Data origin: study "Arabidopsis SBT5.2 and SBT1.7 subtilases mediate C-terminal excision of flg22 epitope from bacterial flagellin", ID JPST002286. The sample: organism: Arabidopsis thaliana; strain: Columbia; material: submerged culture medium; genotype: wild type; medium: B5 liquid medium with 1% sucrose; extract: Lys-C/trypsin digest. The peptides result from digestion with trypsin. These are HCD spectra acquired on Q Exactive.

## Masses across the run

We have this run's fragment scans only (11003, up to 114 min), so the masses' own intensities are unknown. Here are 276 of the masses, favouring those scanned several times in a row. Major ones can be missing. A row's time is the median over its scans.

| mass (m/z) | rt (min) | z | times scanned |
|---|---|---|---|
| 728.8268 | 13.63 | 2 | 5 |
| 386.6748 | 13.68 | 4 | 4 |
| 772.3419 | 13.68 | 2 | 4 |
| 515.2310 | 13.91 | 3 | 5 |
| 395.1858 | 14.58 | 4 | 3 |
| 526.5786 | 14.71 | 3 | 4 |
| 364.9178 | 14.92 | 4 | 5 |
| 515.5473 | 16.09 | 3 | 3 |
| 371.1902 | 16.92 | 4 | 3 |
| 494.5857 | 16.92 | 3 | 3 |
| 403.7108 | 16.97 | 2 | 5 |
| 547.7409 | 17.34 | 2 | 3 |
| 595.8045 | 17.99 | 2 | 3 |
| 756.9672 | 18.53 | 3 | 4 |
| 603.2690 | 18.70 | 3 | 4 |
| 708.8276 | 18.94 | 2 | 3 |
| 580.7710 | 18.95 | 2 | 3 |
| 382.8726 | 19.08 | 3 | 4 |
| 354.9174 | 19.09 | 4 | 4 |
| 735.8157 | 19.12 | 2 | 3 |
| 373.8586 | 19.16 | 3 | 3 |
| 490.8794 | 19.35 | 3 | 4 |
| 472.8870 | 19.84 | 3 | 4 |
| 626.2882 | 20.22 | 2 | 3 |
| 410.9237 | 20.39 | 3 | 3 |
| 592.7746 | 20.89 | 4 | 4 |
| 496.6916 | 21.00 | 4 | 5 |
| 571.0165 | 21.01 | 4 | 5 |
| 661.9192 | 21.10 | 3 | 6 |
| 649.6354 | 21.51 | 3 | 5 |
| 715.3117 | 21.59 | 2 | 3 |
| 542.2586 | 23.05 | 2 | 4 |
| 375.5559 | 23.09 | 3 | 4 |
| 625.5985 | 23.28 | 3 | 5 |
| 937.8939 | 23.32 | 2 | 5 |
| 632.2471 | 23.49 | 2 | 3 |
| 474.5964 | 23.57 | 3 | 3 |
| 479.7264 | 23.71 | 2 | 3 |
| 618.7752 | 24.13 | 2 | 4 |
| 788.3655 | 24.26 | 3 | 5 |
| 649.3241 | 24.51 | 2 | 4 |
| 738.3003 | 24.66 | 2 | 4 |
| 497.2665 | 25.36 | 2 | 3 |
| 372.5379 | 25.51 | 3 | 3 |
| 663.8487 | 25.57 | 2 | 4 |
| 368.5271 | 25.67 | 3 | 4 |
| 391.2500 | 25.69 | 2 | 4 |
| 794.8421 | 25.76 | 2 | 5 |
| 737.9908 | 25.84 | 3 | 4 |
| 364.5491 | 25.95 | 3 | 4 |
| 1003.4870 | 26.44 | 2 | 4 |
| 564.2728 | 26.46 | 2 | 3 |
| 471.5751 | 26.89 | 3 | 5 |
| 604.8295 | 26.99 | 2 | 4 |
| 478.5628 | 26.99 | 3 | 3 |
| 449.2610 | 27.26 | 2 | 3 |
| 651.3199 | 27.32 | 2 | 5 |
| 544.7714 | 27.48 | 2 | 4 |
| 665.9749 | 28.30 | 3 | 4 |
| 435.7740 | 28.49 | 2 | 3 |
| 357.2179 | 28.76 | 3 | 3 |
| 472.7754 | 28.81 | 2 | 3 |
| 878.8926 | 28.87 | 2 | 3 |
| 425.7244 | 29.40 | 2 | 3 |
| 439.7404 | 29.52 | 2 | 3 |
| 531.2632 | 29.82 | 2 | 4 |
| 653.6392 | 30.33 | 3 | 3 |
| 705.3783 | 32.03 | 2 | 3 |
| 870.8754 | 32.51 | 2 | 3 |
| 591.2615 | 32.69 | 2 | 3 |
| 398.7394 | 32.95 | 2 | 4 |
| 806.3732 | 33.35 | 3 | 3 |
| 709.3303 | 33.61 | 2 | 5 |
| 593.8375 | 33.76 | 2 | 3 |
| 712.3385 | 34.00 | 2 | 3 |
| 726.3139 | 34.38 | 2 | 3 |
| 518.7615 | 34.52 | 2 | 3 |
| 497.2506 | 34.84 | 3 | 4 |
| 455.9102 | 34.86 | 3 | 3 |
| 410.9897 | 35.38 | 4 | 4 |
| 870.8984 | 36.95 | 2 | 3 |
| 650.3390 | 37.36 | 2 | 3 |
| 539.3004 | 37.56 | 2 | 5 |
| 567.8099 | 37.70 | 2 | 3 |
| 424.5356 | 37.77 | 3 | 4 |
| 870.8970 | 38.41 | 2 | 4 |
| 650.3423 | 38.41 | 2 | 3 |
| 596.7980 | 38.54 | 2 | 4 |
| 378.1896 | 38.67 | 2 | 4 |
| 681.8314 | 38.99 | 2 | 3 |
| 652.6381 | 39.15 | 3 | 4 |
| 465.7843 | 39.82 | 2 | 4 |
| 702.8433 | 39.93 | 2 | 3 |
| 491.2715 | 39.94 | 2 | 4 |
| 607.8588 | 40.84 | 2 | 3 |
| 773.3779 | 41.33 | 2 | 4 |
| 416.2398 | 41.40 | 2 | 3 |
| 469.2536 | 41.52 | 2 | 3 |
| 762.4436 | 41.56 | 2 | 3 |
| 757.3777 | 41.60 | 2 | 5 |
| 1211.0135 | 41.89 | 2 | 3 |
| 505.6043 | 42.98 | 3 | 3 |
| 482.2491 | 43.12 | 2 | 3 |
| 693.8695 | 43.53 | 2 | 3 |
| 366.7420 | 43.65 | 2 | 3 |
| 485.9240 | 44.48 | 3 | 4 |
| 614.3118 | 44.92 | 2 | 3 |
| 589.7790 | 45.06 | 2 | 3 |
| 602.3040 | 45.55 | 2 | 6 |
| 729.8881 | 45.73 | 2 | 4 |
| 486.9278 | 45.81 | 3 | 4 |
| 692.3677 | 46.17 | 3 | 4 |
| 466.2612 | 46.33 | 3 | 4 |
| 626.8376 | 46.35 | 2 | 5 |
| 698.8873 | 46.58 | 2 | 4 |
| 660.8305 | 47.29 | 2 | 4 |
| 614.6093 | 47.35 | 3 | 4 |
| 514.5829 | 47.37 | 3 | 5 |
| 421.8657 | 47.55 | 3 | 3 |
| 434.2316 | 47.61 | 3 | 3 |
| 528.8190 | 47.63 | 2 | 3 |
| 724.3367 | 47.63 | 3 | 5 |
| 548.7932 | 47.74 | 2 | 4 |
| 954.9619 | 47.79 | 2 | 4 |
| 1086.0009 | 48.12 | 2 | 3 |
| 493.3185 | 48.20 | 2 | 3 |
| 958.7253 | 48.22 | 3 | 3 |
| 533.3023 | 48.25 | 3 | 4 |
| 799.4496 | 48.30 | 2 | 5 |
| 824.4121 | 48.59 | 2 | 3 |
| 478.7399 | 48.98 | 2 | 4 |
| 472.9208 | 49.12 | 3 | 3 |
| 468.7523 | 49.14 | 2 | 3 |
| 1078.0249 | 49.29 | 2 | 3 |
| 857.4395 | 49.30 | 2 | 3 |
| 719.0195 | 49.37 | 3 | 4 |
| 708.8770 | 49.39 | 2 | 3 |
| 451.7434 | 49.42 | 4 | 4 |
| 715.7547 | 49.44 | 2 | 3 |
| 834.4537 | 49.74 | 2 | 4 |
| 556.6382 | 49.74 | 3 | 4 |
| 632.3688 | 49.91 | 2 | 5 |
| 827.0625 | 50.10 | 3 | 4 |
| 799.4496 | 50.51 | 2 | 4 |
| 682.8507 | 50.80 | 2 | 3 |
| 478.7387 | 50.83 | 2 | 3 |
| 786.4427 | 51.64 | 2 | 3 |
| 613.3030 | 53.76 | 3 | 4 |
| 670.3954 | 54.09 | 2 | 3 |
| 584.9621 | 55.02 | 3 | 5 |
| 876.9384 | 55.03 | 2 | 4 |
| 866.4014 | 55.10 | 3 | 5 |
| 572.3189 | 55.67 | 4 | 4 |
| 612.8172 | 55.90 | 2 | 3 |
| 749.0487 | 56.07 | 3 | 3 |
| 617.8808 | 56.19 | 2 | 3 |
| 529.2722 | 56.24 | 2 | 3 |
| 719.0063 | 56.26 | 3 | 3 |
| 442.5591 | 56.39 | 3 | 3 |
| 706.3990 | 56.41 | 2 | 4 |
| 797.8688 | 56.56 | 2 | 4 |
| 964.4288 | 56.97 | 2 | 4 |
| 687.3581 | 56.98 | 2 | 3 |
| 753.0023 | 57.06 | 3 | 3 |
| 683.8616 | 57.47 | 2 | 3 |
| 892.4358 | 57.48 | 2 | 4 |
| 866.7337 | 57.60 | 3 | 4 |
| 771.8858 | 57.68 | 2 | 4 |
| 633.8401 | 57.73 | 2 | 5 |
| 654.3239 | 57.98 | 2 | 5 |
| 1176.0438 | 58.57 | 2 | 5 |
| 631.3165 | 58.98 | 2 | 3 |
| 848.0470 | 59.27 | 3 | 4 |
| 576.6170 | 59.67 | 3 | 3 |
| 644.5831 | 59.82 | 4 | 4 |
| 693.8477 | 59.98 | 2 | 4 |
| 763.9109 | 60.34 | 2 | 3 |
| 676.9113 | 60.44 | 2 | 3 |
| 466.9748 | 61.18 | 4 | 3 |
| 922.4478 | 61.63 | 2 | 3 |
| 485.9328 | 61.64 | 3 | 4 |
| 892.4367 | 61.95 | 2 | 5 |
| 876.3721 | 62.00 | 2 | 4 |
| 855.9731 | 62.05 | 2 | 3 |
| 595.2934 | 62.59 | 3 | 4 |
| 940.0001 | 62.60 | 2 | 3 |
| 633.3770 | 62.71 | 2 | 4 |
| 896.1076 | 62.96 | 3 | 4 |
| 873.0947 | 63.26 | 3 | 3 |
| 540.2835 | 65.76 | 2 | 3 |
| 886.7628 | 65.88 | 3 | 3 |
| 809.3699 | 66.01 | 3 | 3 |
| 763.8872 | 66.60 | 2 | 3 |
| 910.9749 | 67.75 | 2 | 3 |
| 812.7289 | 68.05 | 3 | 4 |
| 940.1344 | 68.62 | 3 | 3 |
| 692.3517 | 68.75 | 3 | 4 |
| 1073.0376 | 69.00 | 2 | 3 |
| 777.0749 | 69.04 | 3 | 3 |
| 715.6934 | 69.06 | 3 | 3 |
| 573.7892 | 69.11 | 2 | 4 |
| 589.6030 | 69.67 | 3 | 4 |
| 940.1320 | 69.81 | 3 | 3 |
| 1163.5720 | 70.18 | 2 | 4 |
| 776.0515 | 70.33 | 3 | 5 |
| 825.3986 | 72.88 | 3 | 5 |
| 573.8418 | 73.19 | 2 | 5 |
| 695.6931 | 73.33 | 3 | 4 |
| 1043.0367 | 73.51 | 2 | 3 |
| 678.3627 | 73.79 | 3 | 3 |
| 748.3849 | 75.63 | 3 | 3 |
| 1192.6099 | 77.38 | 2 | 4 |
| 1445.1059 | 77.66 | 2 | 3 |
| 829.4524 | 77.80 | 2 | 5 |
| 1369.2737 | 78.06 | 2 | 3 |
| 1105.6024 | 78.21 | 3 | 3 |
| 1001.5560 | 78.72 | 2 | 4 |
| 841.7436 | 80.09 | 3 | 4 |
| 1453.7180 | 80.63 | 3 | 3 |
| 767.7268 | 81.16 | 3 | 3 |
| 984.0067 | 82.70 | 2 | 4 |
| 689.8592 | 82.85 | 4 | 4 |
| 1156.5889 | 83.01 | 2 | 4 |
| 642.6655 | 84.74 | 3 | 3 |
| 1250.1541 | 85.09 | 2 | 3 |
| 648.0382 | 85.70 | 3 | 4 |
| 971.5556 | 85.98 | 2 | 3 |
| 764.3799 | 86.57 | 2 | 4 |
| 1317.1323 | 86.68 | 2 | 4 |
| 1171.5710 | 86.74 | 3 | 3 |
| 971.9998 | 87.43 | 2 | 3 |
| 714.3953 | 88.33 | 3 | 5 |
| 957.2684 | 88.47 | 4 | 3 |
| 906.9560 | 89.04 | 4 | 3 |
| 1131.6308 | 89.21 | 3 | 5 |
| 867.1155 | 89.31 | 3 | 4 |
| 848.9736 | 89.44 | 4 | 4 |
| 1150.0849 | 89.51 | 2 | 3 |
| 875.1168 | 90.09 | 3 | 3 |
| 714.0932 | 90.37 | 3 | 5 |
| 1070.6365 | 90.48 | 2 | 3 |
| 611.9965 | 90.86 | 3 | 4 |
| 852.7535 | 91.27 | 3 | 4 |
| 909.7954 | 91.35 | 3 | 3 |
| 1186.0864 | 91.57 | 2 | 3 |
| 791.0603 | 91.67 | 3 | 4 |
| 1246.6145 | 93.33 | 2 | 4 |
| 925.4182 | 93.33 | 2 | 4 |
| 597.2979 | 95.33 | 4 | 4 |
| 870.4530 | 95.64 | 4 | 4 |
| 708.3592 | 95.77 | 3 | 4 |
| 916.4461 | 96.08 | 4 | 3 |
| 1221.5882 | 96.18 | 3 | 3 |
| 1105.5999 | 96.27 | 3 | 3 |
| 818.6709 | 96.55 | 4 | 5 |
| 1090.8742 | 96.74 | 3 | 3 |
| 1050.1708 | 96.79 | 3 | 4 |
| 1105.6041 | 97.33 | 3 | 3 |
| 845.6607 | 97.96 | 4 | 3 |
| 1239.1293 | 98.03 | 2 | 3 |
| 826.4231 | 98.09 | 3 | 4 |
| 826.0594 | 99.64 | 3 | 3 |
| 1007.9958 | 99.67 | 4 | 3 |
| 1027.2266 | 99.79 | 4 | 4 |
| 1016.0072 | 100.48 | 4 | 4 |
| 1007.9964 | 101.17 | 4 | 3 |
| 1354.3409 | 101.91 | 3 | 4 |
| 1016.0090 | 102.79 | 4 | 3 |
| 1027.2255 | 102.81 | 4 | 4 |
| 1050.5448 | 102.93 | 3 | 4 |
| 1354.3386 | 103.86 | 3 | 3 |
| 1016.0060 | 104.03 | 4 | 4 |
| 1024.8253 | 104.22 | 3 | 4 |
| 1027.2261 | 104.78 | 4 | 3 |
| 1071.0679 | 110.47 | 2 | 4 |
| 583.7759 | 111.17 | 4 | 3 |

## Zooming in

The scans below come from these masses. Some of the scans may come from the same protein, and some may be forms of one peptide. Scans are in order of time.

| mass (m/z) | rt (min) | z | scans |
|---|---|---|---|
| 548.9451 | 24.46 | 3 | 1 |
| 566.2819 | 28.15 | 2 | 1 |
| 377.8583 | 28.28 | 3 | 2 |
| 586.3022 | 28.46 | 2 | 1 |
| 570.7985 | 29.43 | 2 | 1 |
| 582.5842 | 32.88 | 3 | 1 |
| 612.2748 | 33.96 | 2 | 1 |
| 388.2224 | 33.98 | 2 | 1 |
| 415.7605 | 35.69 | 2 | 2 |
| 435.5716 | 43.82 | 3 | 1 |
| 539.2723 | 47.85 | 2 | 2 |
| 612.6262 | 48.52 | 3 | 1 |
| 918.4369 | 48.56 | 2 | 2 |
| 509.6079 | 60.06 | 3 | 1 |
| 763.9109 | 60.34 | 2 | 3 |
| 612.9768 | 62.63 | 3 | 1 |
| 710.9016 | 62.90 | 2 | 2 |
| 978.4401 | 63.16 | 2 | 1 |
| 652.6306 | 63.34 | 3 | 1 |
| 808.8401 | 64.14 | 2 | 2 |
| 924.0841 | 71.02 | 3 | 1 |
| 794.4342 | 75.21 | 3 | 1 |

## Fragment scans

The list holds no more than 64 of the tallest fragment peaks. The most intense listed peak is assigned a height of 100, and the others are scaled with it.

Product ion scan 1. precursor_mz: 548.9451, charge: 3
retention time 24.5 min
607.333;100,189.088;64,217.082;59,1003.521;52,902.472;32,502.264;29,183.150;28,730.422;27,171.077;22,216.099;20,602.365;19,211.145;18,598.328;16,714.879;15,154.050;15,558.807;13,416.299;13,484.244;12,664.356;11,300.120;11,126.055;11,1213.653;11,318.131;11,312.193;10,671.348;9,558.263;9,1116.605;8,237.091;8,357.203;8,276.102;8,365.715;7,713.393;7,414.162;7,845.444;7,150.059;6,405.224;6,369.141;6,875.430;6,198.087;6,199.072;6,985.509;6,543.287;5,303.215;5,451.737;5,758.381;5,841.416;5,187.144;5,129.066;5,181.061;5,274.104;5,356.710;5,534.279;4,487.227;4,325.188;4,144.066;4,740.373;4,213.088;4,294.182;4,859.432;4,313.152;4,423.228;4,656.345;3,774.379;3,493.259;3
Annotated peaks: y11 2+ 607.33 | a2 189.09 | b2 217.08 | y9 1003.52 | y8 902.47 | y9 2+ 502.26 | internal-PL-CO 183.15 | y6 730.42 | internal-TN 216.10 | y5 602.37 | internal-PL 211.15 | y11-H2O 2+ 598.33 | y13 2+ 714.88 | y10 2+ 558.81 | y3 416.30 | internal-PLTGD 484.24 | y12 2+ 664.36 | b3-H2O 300.12 | y11 1213.65 | b3 318.13 | internal-PLT 312.19 | y10 1116.61 | y6-NH3 2+ 357.20 | y6 2+ 365.72 | y6-NH3 713.39 | b4-H2O 414.16 | y7 845.44 | internal-TN-H2O 198.09 | b2-H2O 199.07 | y9-H2O 985.51 | y2 303.22 | y8 2+ 451.74 | internal-TGD 274.10 | y6-H2O 2+ 356.71 | internal-NPL 325.19 | internal-PLT-H2O 294.18 | internal-TNP 313.15 | y7 2+ 423.23 | y9-H2O 2+ 493.26
Possible peptides:
1) SETNPLTGDQGEIRK 0.99
Source protein: Peroxidase 21 (PER21, Q42580, Arabidopsis thaliana)

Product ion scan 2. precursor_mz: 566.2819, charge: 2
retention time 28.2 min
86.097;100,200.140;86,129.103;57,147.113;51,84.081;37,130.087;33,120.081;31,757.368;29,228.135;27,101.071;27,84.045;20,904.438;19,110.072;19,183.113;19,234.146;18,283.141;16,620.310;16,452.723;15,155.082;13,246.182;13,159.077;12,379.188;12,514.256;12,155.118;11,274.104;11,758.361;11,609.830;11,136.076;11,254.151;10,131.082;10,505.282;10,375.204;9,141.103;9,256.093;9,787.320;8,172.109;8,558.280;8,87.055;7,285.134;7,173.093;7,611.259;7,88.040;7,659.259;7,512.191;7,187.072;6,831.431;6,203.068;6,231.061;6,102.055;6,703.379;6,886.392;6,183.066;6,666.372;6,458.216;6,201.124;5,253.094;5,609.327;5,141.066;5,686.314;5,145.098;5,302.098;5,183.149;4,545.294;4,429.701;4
Annotated peaks: imm. L/I 86.10 | a2 200.14 | y1-H2O 129.10 | y1 147.11 | imm. K-NH3 84.08 | y1-NH3 130.09 | imm. F 120.08 | y6 757.37 | b2 228.14 | y7 904.44 | imm. H 110.07 | y5 620.31 | y7 2+ 452.72 | y2 246.18 | y6 2+ 379.19 | y4 505.28 | b3 375.20 | b6 787.32 | a1 87.06 | internal-FH 285.13 | imm. D 88.04 | internal-HDC(+57.02)V 512.19 | b7 886.39 | internal-HD 253.09
Possible peptides:
1) NLFHDC(+57.02)VVK 0.99
Source protein: Peroxidase 21 (PER21, Q42580, Arabidopsis thaliana)

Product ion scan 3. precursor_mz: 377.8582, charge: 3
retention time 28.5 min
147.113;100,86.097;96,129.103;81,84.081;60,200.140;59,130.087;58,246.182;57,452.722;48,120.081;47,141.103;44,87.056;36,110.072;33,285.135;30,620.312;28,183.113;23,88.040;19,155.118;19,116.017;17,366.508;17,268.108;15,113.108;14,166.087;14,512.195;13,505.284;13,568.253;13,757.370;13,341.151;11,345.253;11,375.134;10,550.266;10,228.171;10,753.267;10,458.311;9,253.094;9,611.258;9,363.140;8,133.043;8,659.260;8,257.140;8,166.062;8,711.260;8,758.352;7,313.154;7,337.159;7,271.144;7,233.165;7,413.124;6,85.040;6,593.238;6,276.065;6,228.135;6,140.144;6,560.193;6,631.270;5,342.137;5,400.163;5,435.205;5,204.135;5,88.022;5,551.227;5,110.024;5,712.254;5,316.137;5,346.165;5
The same neutral mass as scan 2, in a different charge state and at about the same time. Shared peaks include scan 2's b2, y1, y2, y4, y5, y6 and y7 2+.
Annotated peaks: y1 147.11 | imm. L/I 86.10 | y1-H2O 129.10 | imm. K-NH3 84.08 | a2 200.14 | y1-NH3 130.09 | y2 246.18 | y7 2+ 452.72 | imm. F 120.08 | a1 87.06 | imm. H 110.07 | internal-FH 285.14 | y5 620.31 | imm. D 88.04 | internal-HDC(+57.02)V 512.20 | y4 505.28 | y6 757.37 | y3 345.25 | internal-DC(+57.02)V 375.13 | y2-H2O 228.17 | internal-HD 253.09 | imm. C(cam) 133.04 | internal-FH-CO 257.14 | internal-HDC(+57.02) 413.12 | internal-DC(+57.02) 276.07 | b2 228.14 | internal-FHDC(+57.02) 560.19 | internal-FHD 400.16
Possible peptides:
1) NLFHDC(+57.02)VVK 0.99
Source protein: Peroxidase 21 (PER21, Q42580, Arabidopsis thaliana)

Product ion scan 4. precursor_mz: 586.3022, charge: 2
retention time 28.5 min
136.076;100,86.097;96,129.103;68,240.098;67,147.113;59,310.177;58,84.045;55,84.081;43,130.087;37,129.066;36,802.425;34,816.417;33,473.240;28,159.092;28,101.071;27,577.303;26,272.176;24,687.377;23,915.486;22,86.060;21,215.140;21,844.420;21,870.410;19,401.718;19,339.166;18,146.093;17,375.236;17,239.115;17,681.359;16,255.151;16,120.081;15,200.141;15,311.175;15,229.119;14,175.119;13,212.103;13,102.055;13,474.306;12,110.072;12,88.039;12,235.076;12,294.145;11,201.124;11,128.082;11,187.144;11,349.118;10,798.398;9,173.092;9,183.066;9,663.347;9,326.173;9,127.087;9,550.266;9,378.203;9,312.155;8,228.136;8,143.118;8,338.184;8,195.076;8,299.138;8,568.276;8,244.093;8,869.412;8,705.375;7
Annotated peaks: imm. Y 136.08 | imm. L/I 86.10 | y1-H2O 129.10 | b2-NH3 240.10 | y1 147.11 | y2 310.18 | imm. E-H2O 84.05 | imm. K-NH3 84.08 | y1-NH3 130.09 | y6 816.42 | y3 473.24 | a1 101.07 | precursor-H2O 2+ 577.30 | y5 687.38 | y7 915.49 | internal-TL 215.14 | b7-H2O 844.42 | b3-NH3 339.17 | b2-H2O 239.12 | b6-H2O 681.36 | internal-QV-CO 200.14 | internal-VE 229.12 | imm. E 102.06 | internal-VE-CO 201.12 | internal-TL-CO 187.14 | internal-TLY 378.20 | internal-QV 228.14 | b3-H2O 338.18 | b5-H2O 568.28
Possible peptides:
1) QQVETLYYK 0.99
Source protein: Peroxidase 21 (PER21, Q42580, Arabidopsis thaliana)

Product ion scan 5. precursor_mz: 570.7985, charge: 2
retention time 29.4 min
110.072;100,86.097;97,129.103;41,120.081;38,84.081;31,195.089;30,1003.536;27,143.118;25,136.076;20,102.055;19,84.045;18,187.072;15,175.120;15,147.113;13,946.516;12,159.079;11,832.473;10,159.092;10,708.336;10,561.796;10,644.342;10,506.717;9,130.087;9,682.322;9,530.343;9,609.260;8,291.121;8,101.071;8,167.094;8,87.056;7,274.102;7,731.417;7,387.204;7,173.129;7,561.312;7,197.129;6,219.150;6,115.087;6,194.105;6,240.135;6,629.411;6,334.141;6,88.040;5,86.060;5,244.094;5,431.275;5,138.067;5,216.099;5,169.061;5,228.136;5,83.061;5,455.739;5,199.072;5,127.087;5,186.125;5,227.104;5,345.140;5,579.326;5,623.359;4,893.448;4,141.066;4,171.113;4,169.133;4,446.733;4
Annotated peaks: imm. H 110.07 | imm. L/I 86.10 | b2 195.09 | y9 1003.54 | internal-AV-CO 143.12 | y1 175.12 | y8 946.52 | y7 832.47 | imm. W 159.09 | precursor-H2O 2+ 561.80 | b3-H2O 291.12 | a2 167.09 | imm. N 87.06 | y6 731.42 | internal-SWL 387.20 | y4 561.31 | internal-NT 216.10 | internal-AV 171.11
Possible peptides:
1) HGNTAVSWLR 0.99
Source protein: Peroxidase 21 (PER21, Q42580, Arabidopsis thaliana)

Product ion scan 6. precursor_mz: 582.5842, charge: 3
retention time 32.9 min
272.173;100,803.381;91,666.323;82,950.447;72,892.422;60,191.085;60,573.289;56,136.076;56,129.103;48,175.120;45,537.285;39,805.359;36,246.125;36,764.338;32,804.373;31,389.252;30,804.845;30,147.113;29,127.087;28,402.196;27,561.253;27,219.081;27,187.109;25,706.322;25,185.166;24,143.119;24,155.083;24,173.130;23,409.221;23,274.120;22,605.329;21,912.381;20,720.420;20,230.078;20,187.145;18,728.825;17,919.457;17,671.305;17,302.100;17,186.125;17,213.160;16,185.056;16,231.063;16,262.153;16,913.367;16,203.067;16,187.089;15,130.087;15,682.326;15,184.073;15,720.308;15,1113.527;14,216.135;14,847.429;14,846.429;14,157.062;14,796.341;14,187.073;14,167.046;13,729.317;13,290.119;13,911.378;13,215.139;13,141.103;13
Annotated peaks: y6 803.38 | y5 666.32 | y7 950.45 | a2 191.09 | imm. Y 136.08 | y1 175.12 | y4 537.29 | y12 2+ 764.34 | y6 2+ 402.20 | precursor-CH4SO 3+ 561.25 | b2 219.08 | b2-CH4SO 155.08 | y3 409.22 | y11 2+ 728.83 | y10 2+ 671.31 | y2 262.15 | y11-NH3 2+ 720.31 | y8 1113.53 | b3 290.12
Possible peptides:
1) M(+15.99)AADNNYFHEQFSR 0.99
Source protein: Peroxidase 21 (PER21, Q42580, Arabidopsis thaliana)

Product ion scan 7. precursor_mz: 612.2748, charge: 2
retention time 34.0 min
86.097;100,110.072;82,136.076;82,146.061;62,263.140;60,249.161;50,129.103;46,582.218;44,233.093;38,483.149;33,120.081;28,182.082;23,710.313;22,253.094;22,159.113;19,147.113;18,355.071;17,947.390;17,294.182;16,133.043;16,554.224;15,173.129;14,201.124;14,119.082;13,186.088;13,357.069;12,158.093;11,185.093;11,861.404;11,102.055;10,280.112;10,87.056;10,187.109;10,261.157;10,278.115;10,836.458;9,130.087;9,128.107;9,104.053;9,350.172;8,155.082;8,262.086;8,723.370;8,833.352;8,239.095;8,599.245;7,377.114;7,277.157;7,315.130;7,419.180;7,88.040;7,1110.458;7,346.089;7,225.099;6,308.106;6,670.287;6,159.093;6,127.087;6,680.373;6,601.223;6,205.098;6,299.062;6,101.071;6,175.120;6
Annotated peaks: imm. L/I 86.10 | imm. Y 136.08 | a2 249.16 | y1-H2O 129.10 | imm. F 120.08 | y1 147.11 | y7 947.39 | y2 294.18 | imm. C(cam) 133.04 | imm. N 87.06 | y1-NH3 130.09 | y6 833.35 | internal-C(+57.02)TD 377.11 | b2 277.16 | imm. D 88.04 | y8 1110.46 | y5 670.29
Possible peptides:
1) IYNYC(+57.02)TDFK 0.90
Source protein: Xyloglucan endotransglucosylase/hydrolase protein 14 (XTH14, Q9ZSU4, Arabidopsis thaliana) (or a close relative)

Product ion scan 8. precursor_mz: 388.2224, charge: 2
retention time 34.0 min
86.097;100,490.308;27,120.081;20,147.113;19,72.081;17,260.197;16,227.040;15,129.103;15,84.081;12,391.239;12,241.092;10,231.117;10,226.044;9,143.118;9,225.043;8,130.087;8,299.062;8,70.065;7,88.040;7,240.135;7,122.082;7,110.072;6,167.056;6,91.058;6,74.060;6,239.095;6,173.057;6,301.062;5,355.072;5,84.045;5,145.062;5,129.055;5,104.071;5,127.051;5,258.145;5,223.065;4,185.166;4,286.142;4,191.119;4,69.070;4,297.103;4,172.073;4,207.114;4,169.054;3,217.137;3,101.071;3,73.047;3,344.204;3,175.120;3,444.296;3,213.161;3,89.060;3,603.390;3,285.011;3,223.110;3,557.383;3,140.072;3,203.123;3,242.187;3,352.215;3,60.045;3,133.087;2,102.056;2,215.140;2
Annotated peaks: imm. L/I 86.10 | y4 490.31 | y1 147.11 | imm. V 72.08 | y2 260.20 | y1-H2O 129.10 | imm. K-NH3 84.08 | y3 391.24 | internal-VM 231.12 | y1-NH3 130.09 | a1 88.04 | b2 173.06 | a2 145.06 | a3 258.15 | internal-IV-CO 185.17 | b3 286.14 | internal-IVM 344.20 | internal-IV 213.16 | y5 603.39 | internal-VM-CO 203.12 | y2-H2O 242.19
Possible peptides:
1) DGIVMLK 0.99
Source protein: Peroxidase 21 (PER21, Q42580, Arabidopsis thaliana)

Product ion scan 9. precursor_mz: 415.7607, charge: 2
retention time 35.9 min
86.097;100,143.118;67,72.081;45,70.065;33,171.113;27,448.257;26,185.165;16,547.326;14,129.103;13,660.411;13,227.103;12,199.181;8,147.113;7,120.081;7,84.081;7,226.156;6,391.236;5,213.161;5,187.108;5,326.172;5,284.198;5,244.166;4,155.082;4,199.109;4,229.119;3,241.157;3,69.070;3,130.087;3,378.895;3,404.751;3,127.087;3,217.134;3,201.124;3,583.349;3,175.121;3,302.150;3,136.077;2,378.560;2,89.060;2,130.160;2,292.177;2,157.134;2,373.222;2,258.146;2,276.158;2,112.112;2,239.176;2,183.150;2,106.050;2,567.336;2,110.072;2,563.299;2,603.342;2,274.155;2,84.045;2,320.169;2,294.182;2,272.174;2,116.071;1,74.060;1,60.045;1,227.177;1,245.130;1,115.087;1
Annotated peaks: imm. L/I 86.10 | a2 143.12 | imm. V 72.08 | imm. P 70.07 | b2 171.11 | y4 448.26 | internal-VI-CO 185.17 | y5 547.33 | y1-H2O 129.10 | y6 660.41 | y1 147.11 | imm. F 120.08 | imm. K-NH3 84.08 | y3 391.24 | internal-VI 213.16 | b3 284.20 | internal-GP 155.08 | y1-NH3 130.09 | internal-GP-CO 127.09 | internal-PF-CO 217.13 | internal-GPF 302.15 | y3-H2O 373.22 | y2 294.18 | internal-PF 245.13
Possible peptides:
1) AVIVGPFK 0.99
Source protein: Probable pectinesterase/pectinesterase inhibitor 25 (PME25, Q94CB1, Arabidopsis thaliana)

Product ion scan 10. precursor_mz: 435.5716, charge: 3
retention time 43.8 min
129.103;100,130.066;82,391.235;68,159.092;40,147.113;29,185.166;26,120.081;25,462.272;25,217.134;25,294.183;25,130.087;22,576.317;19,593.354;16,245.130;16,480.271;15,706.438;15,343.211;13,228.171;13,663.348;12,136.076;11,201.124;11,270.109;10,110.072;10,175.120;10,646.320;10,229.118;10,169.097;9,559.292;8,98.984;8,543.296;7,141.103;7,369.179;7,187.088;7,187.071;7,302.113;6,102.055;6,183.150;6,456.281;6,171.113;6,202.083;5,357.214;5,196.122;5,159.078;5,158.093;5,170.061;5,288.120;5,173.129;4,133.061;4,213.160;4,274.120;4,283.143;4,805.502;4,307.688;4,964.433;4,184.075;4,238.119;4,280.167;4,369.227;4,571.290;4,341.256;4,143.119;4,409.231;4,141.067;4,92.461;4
Annotated peaks: y1-H2O 129.10 | y3 391.24 | imm. W 159.09 | y1 147.11 | imm. F 120.08 | y4 462.27 | y2 294.18 | y1-NH3 130.09 | y5 576.32 | b2 228.17 | y6 663.35 | y6-NH3 646.32 | y5-NH3 559.29 | internal-KIDW 543.30 | b4 456.28 | internal-KID 357.21 | y3 2+ 196.12 | internal-NAP 283.14 | b10-NH3 2+ 571.29 | b3 341.26
Possible peptides:
1) VKIDWSNAPFK 0.99
Source protein: Xyloglucan endotransglucosylase/hydrolase protein 14 (XTH14, Q9ZSU4, Arabidopsis thaliana)

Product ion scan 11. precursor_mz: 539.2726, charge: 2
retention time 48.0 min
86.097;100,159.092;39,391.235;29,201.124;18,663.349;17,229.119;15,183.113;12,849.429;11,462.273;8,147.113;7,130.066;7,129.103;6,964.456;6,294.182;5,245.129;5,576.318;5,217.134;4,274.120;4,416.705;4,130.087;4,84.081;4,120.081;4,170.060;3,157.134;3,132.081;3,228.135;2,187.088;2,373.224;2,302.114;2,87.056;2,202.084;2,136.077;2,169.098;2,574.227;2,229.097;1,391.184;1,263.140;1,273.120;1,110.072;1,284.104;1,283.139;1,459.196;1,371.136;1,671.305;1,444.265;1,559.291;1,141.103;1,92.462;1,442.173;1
Against scan 10, this peptide measures about 227.16 Da lighter. Shared peaks include that scan's y1, y2, y3, y4, y5 and y6. Moved by the same mass: scan 10's b4 to 229.12 (b2 here).
Annotated peaks: imm. L/I 86.10 | imm. W 159.09 | y3 391.24 | a2 201.12 | y6 663.35 | b2 229.12 | y7 849.43 | y4 462.27 | y1 147.11 | y1-H2O 129.10 | y8 964.46 | y2 294.18 | internal-PF 245.13 | y5 576.32 | internal-PF-CO 217.13 | internal-WS 274.12 | y7-NH3 2+ 416.71 | y1-NH3 130.09 | imm. K-NH3 84.08 | imm. F 120.08 | y3-H2O 373.22 | internal-DW 302.11 | imm. N 87.06 | internal-SN 202.08 | internal-AP 169.10 | internal-SNA 273.12 | internal-NAP 283.14 | y4-H2O 444.27 | y5-NH3 559.29 | internal-AP-CO 141.10
Possible peptides:
1) IDWSNAPFK 0.99
Source protein: Xyloglucan endotransglucosylase/hydrolase protein 14 (XTH14, Q9ZSU4, Arabidopsis thaliana)

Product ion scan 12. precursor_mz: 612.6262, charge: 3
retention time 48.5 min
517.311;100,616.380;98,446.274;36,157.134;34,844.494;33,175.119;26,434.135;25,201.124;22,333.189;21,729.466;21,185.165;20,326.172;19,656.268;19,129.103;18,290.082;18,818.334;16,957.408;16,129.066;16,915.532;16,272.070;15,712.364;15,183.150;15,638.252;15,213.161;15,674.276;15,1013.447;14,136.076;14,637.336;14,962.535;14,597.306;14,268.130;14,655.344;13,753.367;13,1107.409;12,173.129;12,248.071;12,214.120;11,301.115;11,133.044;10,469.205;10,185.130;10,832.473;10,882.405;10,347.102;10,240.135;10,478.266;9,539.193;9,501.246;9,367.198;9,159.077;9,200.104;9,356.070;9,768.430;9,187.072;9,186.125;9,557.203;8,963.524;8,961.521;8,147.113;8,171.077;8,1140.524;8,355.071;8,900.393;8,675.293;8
Annotated peaks: y5 517.31 | y6 616.38 | y4 446.27 | internal-AL-CO 157.13 | y8 844.49 | y1 175.12 | internal-SC(+57.02)AD 434.14 | internal-TV 201.12 | y3 333.19 | y7 729.47 | internal-IV-CO 185.17 | b6-H2O 656.27 | b2 290.08 | y9 915.53 | b2-H2O 272.07 | internal-IV 213.16 | b10 1107.41 | internal-TV-CO 173.13 | internal-SC(+57.02) 248.07 | imm. C(cam) 133.04 | internal-AL 185.13 | internal-C(+57.02)AD 347.10 | internal-SA 159.08 | internal-AD 187.07 | b5-H2O 557.20
Possible peptides:
1) EC(+57.02)PSTVSC(+57.02)ADIVALSAR 0.99
Source protein: Peroxidase 21 (PER21, Q42580, Arabidopsis thaliana)

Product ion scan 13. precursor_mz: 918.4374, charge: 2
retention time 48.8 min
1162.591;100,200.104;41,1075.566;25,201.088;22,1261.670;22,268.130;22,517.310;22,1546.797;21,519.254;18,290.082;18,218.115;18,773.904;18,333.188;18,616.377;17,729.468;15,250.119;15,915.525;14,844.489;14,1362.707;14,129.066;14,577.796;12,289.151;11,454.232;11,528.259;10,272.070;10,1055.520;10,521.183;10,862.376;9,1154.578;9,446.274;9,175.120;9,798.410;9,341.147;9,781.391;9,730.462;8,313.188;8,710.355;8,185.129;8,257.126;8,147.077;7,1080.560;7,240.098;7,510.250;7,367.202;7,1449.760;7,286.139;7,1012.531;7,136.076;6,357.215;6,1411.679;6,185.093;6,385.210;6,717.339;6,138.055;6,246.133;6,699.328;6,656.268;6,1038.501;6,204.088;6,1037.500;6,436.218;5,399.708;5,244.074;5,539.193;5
Same neutral mass as scan 12, at another charge and at about the same time. Shared peaks include scan 12's y1, y3, y4, y5, y6, y7, y8 and y9.
Annotated peaks: y11 1162.59 | y10 1075.57 | y12 1261.67 | internal-PST-H2O 268.13 | y5 517.31 | y15 1546.80 | b2 290.08 | y15 2+ 773.90 | y3 333.19 | y6 616.38 | y7 729.47 | y9 915.53 | y8 844.49 | y13 1362.71 | b2-H2O 272.07 | y4 446.27 | y1 175.12 | internal-AL 185.13 | y14 1449.76 | internal-PST 286.14 | internal-PS 185.09 | internal-PSTV 385.21 | b6-H2O 656.27
Possible peptides:
1) EC(+57.02)PSTVSC(+57.02)ADIVALSAR 0.99
Source protein: Peroxidase 21 (PER21, Q42580, Arabidopsis thaliana)

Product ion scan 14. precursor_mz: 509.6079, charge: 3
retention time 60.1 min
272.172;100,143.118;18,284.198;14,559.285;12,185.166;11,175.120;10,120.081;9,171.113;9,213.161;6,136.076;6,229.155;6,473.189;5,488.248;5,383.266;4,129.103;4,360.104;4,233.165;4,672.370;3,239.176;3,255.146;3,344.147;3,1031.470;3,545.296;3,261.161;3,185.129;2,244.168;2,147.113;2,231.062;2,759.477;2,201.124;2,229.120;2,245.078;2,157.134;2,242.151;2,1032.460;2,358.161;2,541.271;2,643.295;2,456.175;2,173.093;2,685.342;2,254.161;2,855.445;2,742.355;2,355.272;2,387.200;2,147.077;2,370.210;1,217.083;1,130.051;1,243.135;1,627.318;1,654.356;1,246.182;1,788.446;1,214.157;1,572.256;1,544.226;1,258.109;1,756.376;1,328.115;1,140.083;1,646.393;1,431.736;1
Annotated peaks: y2 272.17 | a2 143.12 | b3 284.20 | y5 559.29 | internal-LV-CO 185.17 | y1 175.12 | b2 171.11 | internal-LV 213.16 | internal-IDDE 473.19 | y4 488.25 | b4 383.27 | internal-DDE 360.10 | y6 672.37 | y2-NH3 255.15 | internal-IDD 344.15 | y9 1031.47 | internal-LA 185.13 | internal-DD 231.06 | internal-ID-CO 201.12 | internal-ID 229.12 | internal-DE 245.08 | internal-LA-CO 157.13 | internal-DEL 358.16 | y5-H2O 541.27 | internal-AT 173.09 | y2-H2O 254.16 | b8 855.45 | a4 355.27 | y3 387.20 | internal-TD 217.08 | internal-EL 243.14 | y6-H2O 654.36
Possible peptides:
1) GLLVIDDELATDPR 0.99
Source protein: Peroxidase 21 (PER21, Q42580, Arabidopsis thaliana)

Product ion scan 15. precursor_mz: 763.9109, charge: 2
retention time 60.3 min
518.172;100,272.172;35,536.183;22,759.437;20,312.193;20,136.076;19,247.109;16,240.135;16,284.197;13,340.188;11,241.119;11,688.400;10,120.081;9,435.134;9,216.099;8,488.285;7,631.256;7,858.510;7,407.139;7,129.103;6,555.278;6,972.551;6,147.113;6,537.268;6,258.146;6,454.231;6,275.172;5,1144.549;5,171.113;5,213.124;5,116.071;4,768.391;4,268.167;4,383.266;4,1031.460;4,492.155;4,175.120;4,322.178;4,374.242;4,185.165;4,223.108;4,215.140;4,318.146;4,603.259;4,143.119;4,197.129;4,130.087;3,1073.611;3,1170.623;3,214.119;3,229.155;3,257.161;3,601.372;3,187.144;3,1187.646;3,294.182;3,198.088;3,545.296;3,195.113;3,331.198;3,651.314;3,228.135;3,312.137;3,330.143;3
Same neutral mass as scan 14, in a different charge state and at about the same time. Recurring here: scan 14's b2, b3, b4, y1, y2 and y9.
Annotated peaks: y2 272.17 | b3 284.20 | y10 1144.55 | b2 171.11 | b4 383.27 | y9 1031.46 | y1 175.12 | a2 143.12
Possible peptides:
1) GLLVIDDELATDPR 0.90
Source protein: Peroxidase 21 (PER21, Q42580, Arabidopsis thaliana)

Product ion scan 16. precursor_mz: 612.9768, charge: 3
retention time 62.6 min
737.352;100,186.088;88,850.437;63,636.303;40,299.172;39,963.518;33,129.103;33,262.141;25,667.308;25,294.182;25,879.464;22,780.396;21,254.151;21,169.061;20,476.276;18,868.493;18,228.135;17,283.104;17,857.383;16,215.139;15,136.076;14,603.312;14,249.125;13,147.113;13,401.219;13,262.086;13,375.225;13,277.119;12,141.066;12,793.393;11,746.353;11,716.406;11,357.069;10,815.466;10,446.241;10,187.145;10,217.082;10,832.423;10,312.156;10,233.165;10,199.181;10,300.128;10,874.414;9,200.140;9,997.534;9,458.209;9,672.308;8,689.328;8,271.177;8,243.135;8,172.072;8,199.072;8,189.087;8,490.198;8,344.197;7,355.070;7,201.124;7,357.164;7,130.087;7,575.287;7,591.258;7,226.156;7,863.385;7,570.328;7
Annotated peaks: y6 737.35 | b2 186.09 | y7 850.44 | y5 636.30 | b3 299.17 | y8 963.52 | y1-H2O 129.10 | y2 262.14 | b2-NH3 169.06 | y4 476.28 | internal-NI 228.14 | b8-NH3 857.38 | internal-LT 215.14 | internal-FE-CO 249.13 | y1 147.11 | internal-TC(+57.02) 262.09 | y3 375.23 | internal-FE 277.12 | b7 746.35 | b4 446.24 | internal-LT-CO 187.15 | y7-H2O 832.42 | b8 874.41 | internal-NI-CO 200.14 | b6-NH3 672.31 | b6 689.33 | a3 271.18 | internal-NG 172.07 | internal-C(+57.02)TLD 490.20 | y1-NH3 130.09 | b5 575.29
Possible peptides:
1) ANIFENGQLLTC(+57.02)TLDK 0.99
Source protein: Xyloglucan endotransglucosylase/hydrolase protein 14 (XTH14, Q9ZSU4, Arabidopsis thaliana)

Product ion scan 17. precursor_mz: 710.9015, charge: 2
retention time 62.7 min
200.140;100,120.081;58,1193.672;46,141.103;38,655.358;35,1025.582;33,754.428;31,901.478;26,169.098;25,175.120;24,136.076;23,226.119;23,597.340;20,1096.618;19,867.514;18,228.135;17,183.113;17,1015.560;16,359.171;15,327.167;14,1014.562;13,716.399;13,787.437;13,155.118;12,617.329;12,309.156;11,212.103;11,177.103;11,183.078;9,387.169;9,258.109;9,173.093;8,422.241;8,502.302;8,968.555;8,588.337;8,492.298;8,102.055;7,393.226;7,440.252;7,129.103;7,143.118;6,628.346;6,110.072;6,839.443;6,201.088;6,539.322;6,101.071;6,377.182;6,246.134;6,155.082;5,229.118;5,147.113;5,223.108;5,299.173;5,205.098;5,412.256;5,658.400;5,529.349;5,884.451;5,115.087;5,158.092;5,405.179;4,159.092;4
Annotated peaks: a2 200.14 | imm. F 120.08 | y11 1193.67 | internal-PA-CO 141.10 | y5 655.36 | y9 1025.58 | y6 754.43 | internal-PA 169.10 | y1 175.12 | imm. Y 136.08 | internal-PAG 226.12 | y11 2+ 597.34 | y10 1096.62 | y7 867.51 | b2 228.14 | internal-PAGT 327.17 | y8 968.56 | y11-H2O 2+ 588.34 | y4 492.30 | y3 393.23 | internal-PAGTL 440.25 | internal-PAGTLV 539.32 | y1-NH3 158.09
Possible peptides:
1) NIPAGTLVYVAFR 0.99
Source protein: MD-2-related lipid-recognition protein 3 (ML3, Q9FF98, Arabidopsis thaliana)

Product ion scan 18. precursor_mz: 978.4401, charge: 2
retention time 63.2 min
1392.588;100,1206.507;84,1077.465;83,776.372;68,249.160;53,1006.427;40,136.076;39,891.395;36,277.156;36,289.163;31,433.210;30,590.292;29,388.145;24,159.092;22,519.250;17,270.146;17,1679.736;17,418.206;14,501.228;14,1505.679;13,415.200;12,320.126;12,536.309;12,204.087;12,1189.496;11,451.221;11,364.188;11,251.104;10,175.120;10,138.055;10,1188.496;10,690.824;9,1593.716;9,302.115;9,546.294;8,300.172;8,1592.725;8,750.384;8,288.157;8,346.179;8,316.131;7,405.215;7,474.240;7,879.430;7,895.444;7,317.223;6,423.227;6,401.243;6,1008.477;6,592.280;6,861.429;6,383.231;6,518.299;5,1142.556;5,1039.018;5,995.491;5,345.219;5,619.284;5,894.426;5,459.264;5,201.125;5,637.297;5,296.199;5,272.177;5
Annotated peaks: y12 1392.59 | y11 1206.51 | y10 1077.47 | y7 776.37 | a2 249.16 | y9 1006.43 | imm. Y 136.08 | y8 891.40 | b2 277.16 | y3 289.16 | b4-H2O 433.21 | y6 590.29 | imm. W 159.09 | y5 519.25 | internal-SSL-H2O 270.15 | y15 1679.74 | y4 418.21 | y13 1505.68 | y11-H2O isotope 1189.50 | b4 451.22 | b3 364.19 | internal-YS 251.10 | y1 175.12 | y11-H2O 1188.50 | internal-DW 302.12 | b5-H2O 546.29 | internal-LW 300.17 | b6 750.38 | internal-SSL 288.16 | b3-H2O 346.18 | internal-WE 316.13 | internal-SSLW 474.24 | b7 879.43 | a4 423.23 | internal-SL 201.13 | internal-LW-CO 272.18
Possible peptides:
1) IYSSLWEADDWATEGGR 0.99
Source protein: Xyloglucan endotransglucosylase/hydrolase protein 14 (XTH14, Q9ZSU4, Arabidopsis thaliana)

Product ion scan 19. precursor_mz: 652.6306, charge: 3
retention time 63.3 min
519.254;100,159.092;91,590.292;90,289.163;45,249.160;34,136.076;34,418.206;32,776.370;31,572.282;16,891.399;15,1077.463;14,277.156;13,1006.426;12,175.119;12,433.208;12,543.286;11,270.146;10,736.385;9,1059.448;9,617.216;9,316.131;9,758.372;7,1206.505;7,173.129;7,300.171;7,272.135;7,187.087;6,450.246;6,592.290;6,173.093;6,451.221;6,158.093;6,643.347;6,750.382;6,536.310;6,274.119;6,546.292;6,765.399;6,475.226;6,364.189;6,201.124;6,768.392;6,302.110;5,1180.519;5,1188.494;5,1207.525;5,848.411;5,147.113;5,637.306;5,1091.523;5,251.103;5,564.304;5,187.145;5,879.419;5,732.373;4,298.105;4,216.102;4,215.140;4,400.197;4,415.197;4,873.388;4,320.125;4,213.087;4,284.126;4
Same neutral mass as scan 18, in a different charge state and at about the same time. Shared peaks include scan 18's y4, y5, y6, y7, y8, y9, y10 and y11.
Annotated peaks: y5 519.25 | imm. W 159.09 | y6 590.29 | y3 289.16 | a2 249.16 | imm. Y 136.08 | y4 418.21 | y7 776.37 | y6-H2O 572.28 | y8 891.40 | y10 1077.46 | b2 277.16 | y9 1006.43 | y1 175.12 | b4-H2O 433.21 | y10-H2O 1059.45 | internal-WE 316.13 | y11 1206.51 | internal-SL-CO 173.13 | internal-LW 300.17 | y3-NH3 272.14 | internal-AT 173.09 | b4 451.22 | y1-NH3 158.09 | b6 750.38 | a5 536.31 | b5-H2O 546.29 | b3 364.19 | internal-SL 201.12 | b10 1180.52 | y11-H2O 1188.49 | internal-YS 251.10 | b5 564.30 | b7 879.42 | b6-H2O 732.37 | y4-H2O 400.20 | y8-H2O 873.39
Possible peptides:
1) IYSSLWEADDWATEGGR 0.99
Source protein: Xyloglucan endotransglucosylase/hydrolase protein 14 (XTH14, Q9ZSU4, Arabidopsis thaliana)

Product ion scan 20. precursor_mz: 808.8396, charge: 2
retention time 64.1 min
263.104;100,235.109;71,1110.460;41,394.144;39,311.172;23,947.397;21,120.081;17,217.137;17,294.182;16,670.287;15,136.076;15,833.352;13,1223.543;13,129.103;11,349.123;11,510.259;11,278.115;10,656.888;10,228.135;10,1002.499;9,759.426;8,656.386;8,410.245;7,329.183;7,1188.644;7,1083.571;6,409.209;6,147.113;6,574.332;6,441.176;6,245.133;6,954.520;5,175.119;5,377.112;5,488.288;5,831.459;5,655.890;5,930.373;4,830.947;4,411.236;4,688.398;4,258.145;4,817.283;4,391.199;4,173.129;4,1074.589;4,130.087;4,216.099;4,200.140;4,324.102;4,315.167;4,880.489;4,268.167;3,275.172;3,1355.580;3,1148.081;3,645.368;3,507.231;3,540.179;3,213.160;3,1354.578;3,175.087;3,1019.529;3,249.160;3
Against scan 7, this peptide measures about 393.13 Da heavier. The peaks in common include that scan's y1, y2, y6 and y8. Moved by the same mass: scan 7's b2 to 670.29 (b5 here).
Annotated peaks: b2 263.10 | a2 235.11 | y8 1110.46 | b3 394.14 | b7 947.40 | imm. F 120.08 | internal-MI-CO 217.14 | y2 294.18 | b5 670.29 | imm. Y 136.08 | y6 833.35 | y9 1223.54 | y1-H2O 129.10 | y4 510.26 | internal-YN 278.12 | y3 409.21 | y1 147.11 | internal-YNY 441.18 | internal-MI 245.13 | internal-C(+57.02)TD 377.11 | b7-NH3 930.37 | y3-H2O 391.20 | y1-NH3 130.09 | internal-YC(+57.02) 324.10 | y10 isotope 1355.58 | b4 507.23 | internal-YC(+57.02)TD 540.18 | y10 1354.58
Possible peptides:
1) DFMIYNYC(+57.02)TDFK 0.99
Source protein: Xyloglucan endotransglucosylase/hydrolase protein 14 (XTH14, Q9ZSU4, Arabidopsis thaliana)

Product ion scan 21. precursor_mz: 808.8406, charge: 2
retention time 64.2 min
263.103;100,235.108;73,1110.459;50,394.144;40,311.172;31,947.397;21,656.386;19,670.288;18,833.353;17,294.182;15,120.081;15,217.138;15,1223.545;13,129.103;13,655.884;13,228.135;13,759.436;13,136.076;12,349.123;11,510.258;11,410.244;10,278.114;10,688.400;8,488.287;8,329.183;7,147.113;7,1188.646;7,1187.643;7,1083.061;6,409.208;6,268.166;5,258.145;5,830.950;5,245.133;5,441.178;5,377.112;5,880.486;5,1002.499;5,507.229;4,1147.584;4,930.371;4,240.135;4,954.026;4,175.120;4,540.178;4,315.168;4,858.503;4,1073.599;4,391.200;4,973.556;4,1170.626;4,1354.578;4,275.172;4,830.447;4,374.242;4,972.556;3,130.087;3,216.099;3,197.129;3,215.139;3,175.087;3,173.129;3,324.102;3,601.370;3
Same precursor as scan 20 and at about the same time. Shared peaks include that scan's y1, y2, y3, y4, y6, y8, y9 and y10.
Annotated peaks: b2 263.10 | a2 235.11 | y8 1110.46 | b3 394.14 | b7 947.40 | b5 670.29 | y6 833.35 | y2 294.18 | imm. F 120.08 | internal-MI-CO 217.14 | y9 1223.55 | y1-H2O 129.10 | imm. Y 136.08 | y4 510.26 | internal-YN 278.11 | y1 147.11 | y3 409.21 | internal-MI 245.13 | internal-YNY 441.18 | internal-C(+57.02)TD 377.11 | b4 507.23 | b7-NH3 930.37 | internal-YC(+57.02)TD 540.18 | y3-H2O 391.20 | y10 1354.58 | y1-NH3 130.09 | internal-YC(+57.02) 324.10
Possible peptides:
1) DFMIYNYC(+57.02)TDFK 0.99
Source protein: Xyloglucan endotransglucosylase/hydrolase protein 14 (XTH14, Q9ZSU4, Arabidopsis thaliana)

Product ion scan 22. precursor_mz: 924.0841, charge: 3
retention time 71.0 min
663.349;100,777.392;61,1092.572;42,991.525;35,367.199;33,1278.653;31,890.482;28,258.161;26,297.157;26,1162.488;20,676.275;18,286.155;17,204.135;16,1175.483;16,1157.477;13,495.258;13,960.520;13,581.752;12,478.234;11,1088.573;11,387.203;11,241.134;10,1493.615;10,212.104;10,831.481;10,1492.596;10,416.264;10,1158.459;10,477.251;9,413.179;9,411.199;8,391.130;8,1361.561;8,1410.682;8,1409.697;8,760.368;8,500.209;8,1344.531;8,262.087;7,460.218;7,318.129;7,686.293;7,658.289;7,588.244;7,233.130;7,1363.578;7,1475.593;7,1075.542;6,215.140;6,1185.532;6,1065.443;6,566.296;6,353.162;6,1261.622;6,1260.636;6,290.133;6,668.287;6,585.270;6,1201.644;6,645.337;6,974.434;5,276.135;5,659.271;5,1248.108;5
Annotated peaks: y6 663.35 | y7 777.39 | y10 1092.57 | y9 991.53 | y3 367.20 | y11 1278.65 | y8 890.48 | a2 258.16 | internal-PAQ 297.16 | b5 676.28 | b2 286.16 | y2 204.14 | b10 1175.48 | b10-H2O 1157.48 | y4 495.26 | y4-NH3 478.23 | b3 387.20 | internal-PN 212.10 | b12 1492.60 | b10-NH3 1158.46 | y4-H2O 477.25 | internal-PNSN 413.18 | internal-NPAQ 411.20 | internal-TC(+57.02)E 391.13 | b11 1361.56 | y12 1409.70 | y7-NH3 760.37 | internal-PNSNS 500.21 | b11-NH3 1344.53 | internal-TC(+57.02) 262.09 | internal-PAQY 460.22 | internal-WM 318.13 | internal-PNSNSW 686.29 | y10-NH3 1075.54 | internal-TL 215.14 | y5 566.30 | y11-NH3 1261.62 | y11-H2O 1260.64 | internal-WM-CO 290.13
Possible peptides:
1) WVTC(+57.02)EPNSNSWMWTTLNPAQYGK 0.99
Source protein: Xyloglucan endotransglucosylase/hydrolase protein 14 (XTH14, Q9ZSU4, Arabidopsis thaliana)

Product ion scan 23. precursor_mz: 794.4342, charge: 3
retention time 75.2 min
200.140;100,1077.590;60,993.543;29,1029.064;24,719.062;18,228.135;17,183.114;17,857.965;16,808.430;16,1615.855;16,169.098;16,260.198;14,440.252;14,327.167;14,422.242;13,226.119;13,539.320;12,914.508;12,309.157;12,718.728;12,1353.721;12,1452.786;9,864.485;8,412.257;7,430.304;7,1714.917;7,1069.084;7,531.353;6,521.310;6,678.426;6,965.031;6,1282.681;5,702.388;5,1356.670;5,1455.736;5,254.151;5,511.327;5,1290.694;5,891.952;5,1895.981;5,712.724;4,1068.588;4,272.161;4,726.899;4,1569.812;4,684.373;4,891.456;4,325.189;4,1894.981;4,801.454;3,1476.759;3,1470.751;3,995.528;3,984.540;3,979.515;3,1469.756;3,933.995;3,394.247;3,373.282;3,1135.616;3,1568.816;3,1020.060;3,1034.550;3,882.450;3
Relative to scan 17, this peptide measures about 960.49 Da heavier. Recurring here: that scan's b2. Shifted by that mass: that scan's y1 to 1135.62 (y10 here), y3 to 1353.72 (y12 here), y4 to 1452.79 (y13 here), y5 to 1615.86 (y14 here), y6 to 1714.92 (y15 here).
Annotated peaks: a2 200.14 | y20 2+ 1077.59 | y18 2+ 993.54 | y19 2+ 1029.06 | y20 3+ isotope 719.06 | b2 228.14 | y15 2+ 857.97 | y14 2+ 808.43 | y14 1615.86 | internal-PA 169.10 | y2 260.20 | internal-PAGTL 440.25 | internal-PAGT 327.17 | internal-PAG 226.12 | internal-PAGTLV 539.32 | y16 2+ 914.51 | y20 3+ 718.73 | y12 1353.72 | y13 1452.79 | y8 864.49 | y4 430.30 | y15 1714.92 | y20-NH3 2+ 1069.08 | y5 531.35 | y6 678.43 | y17 2+ 965.03 | y11 1282.68 | internal-GTL-H2O 254.15 | y20-H2O 2+ 1068.59 | internal-GTL 272.16 | y13 2+ 726.90 | b3 325.19 | y18-H2O 2+ 984.54 | y9 979.52 | y3 373.28 | y10 1135.62 | y19-H2O 2+ 1020.06
Possible peptides:
1) NIPAGTLVYVAFRDGEFTGLLK 0.99
Source protein: MD-2-related lipid-recognition protein 3 (ML3, Q9FF98, Arabidopsis thaliana)

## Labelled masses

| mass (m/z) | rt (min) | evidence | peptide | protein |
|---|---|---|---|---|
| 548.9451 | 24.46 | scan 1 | SETNPLTGDQGEIRK | PER21 |
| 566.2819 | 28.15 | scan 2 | NLFHDC(+57.02)VVK | PER21 |
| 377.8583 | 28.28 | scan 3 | NLFHDC(+57.02)VVK | PER21 |
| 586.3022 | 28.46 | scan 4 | QQVETLYYK | PER21 |
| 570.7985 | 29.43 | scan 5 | HGNTAVSWLR | PER21 |
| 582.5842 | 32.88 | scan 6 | M(+15.99)AADNNYFHEQFSR | PER21 |
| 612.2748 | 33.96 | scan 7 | IYNYC(+57.02)TDFK | XTH14 (or a close relative) |
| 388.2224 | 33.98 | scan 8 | DGIVMLK | PER21 |
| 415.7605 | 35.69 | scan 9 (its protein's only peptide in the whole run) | AVIVGPFK | PME25 (rests on one peptide) |
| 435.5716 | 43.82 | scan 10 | VKIDWSNAPFK | XTH14 |
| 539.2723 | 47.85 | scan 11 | IDWSNAPFK | XTH14 |
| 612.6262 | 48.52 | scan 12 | EC(+57.02)PSTVSC(+57.02)ADIVALSAR | PER21 |
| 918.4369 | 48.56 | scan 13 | EC(+57.02)PSTVSC(+57.02)ADIVALSAR | PER21 |
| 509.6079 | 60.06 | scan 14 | GLLVIDDELATDPR | PER21 |
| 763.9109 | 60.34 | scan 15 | GLLVIDDELATDPR | PER21 |
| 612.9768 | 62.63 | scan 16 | ANIFENGQLLTC(+57.02)TLDK | XTH14 |
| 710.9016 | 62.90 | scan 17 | NIPAGTLVYVAFR | ML3 |
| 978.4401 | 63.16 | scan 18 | IYSSLWEADDWATEGGR | XTH14 |
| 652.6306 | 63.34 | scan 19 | IYSSLWEADDWATEGGR | XTH14 |
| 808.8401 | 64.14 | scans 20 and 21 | DFMIYNYC(+57.02)TDFK | XTH14 |
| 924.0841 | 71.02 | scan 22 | WVTC(+57.02)EPNSNSWMWTTLNPAQYGK | XTH14 |
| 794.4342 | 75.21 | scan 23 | NIPAGTLVYVAFRDGEFTGLLK | ML3 |

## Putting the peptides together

- Scans 1, 2, 3, 4, 5, 6, 8, 12, 13, 14 and 15: 8 peptides of Peroxidase 21 (PER21, Q42580, Arabidopsis thaliana). These scans cover residues 48-75, 117-140, 267-280, 288-301 and 307-321 of its 327 residues.
- Scans 7, 10, 11, 16, 18, 19, 20, 21 and 22: 7 peptides of Xyloglucan endotransglucosylase/hydrolase protein 14 (XTH14, Q9ZSU4, Arabidopsis thaliana). These scans cover residues 43-58, 188-215, 235-257 and 264-275 of its 287 residues. 1 of the peptides could also come from a close relative.
- Scans 17 and 23: 2 peptides of MD-2-related lipid-recognition protein 3 (ML3, Q9FF98, Arabidopsis thaliana). These scans cover residues 69-90 of its 164 residues.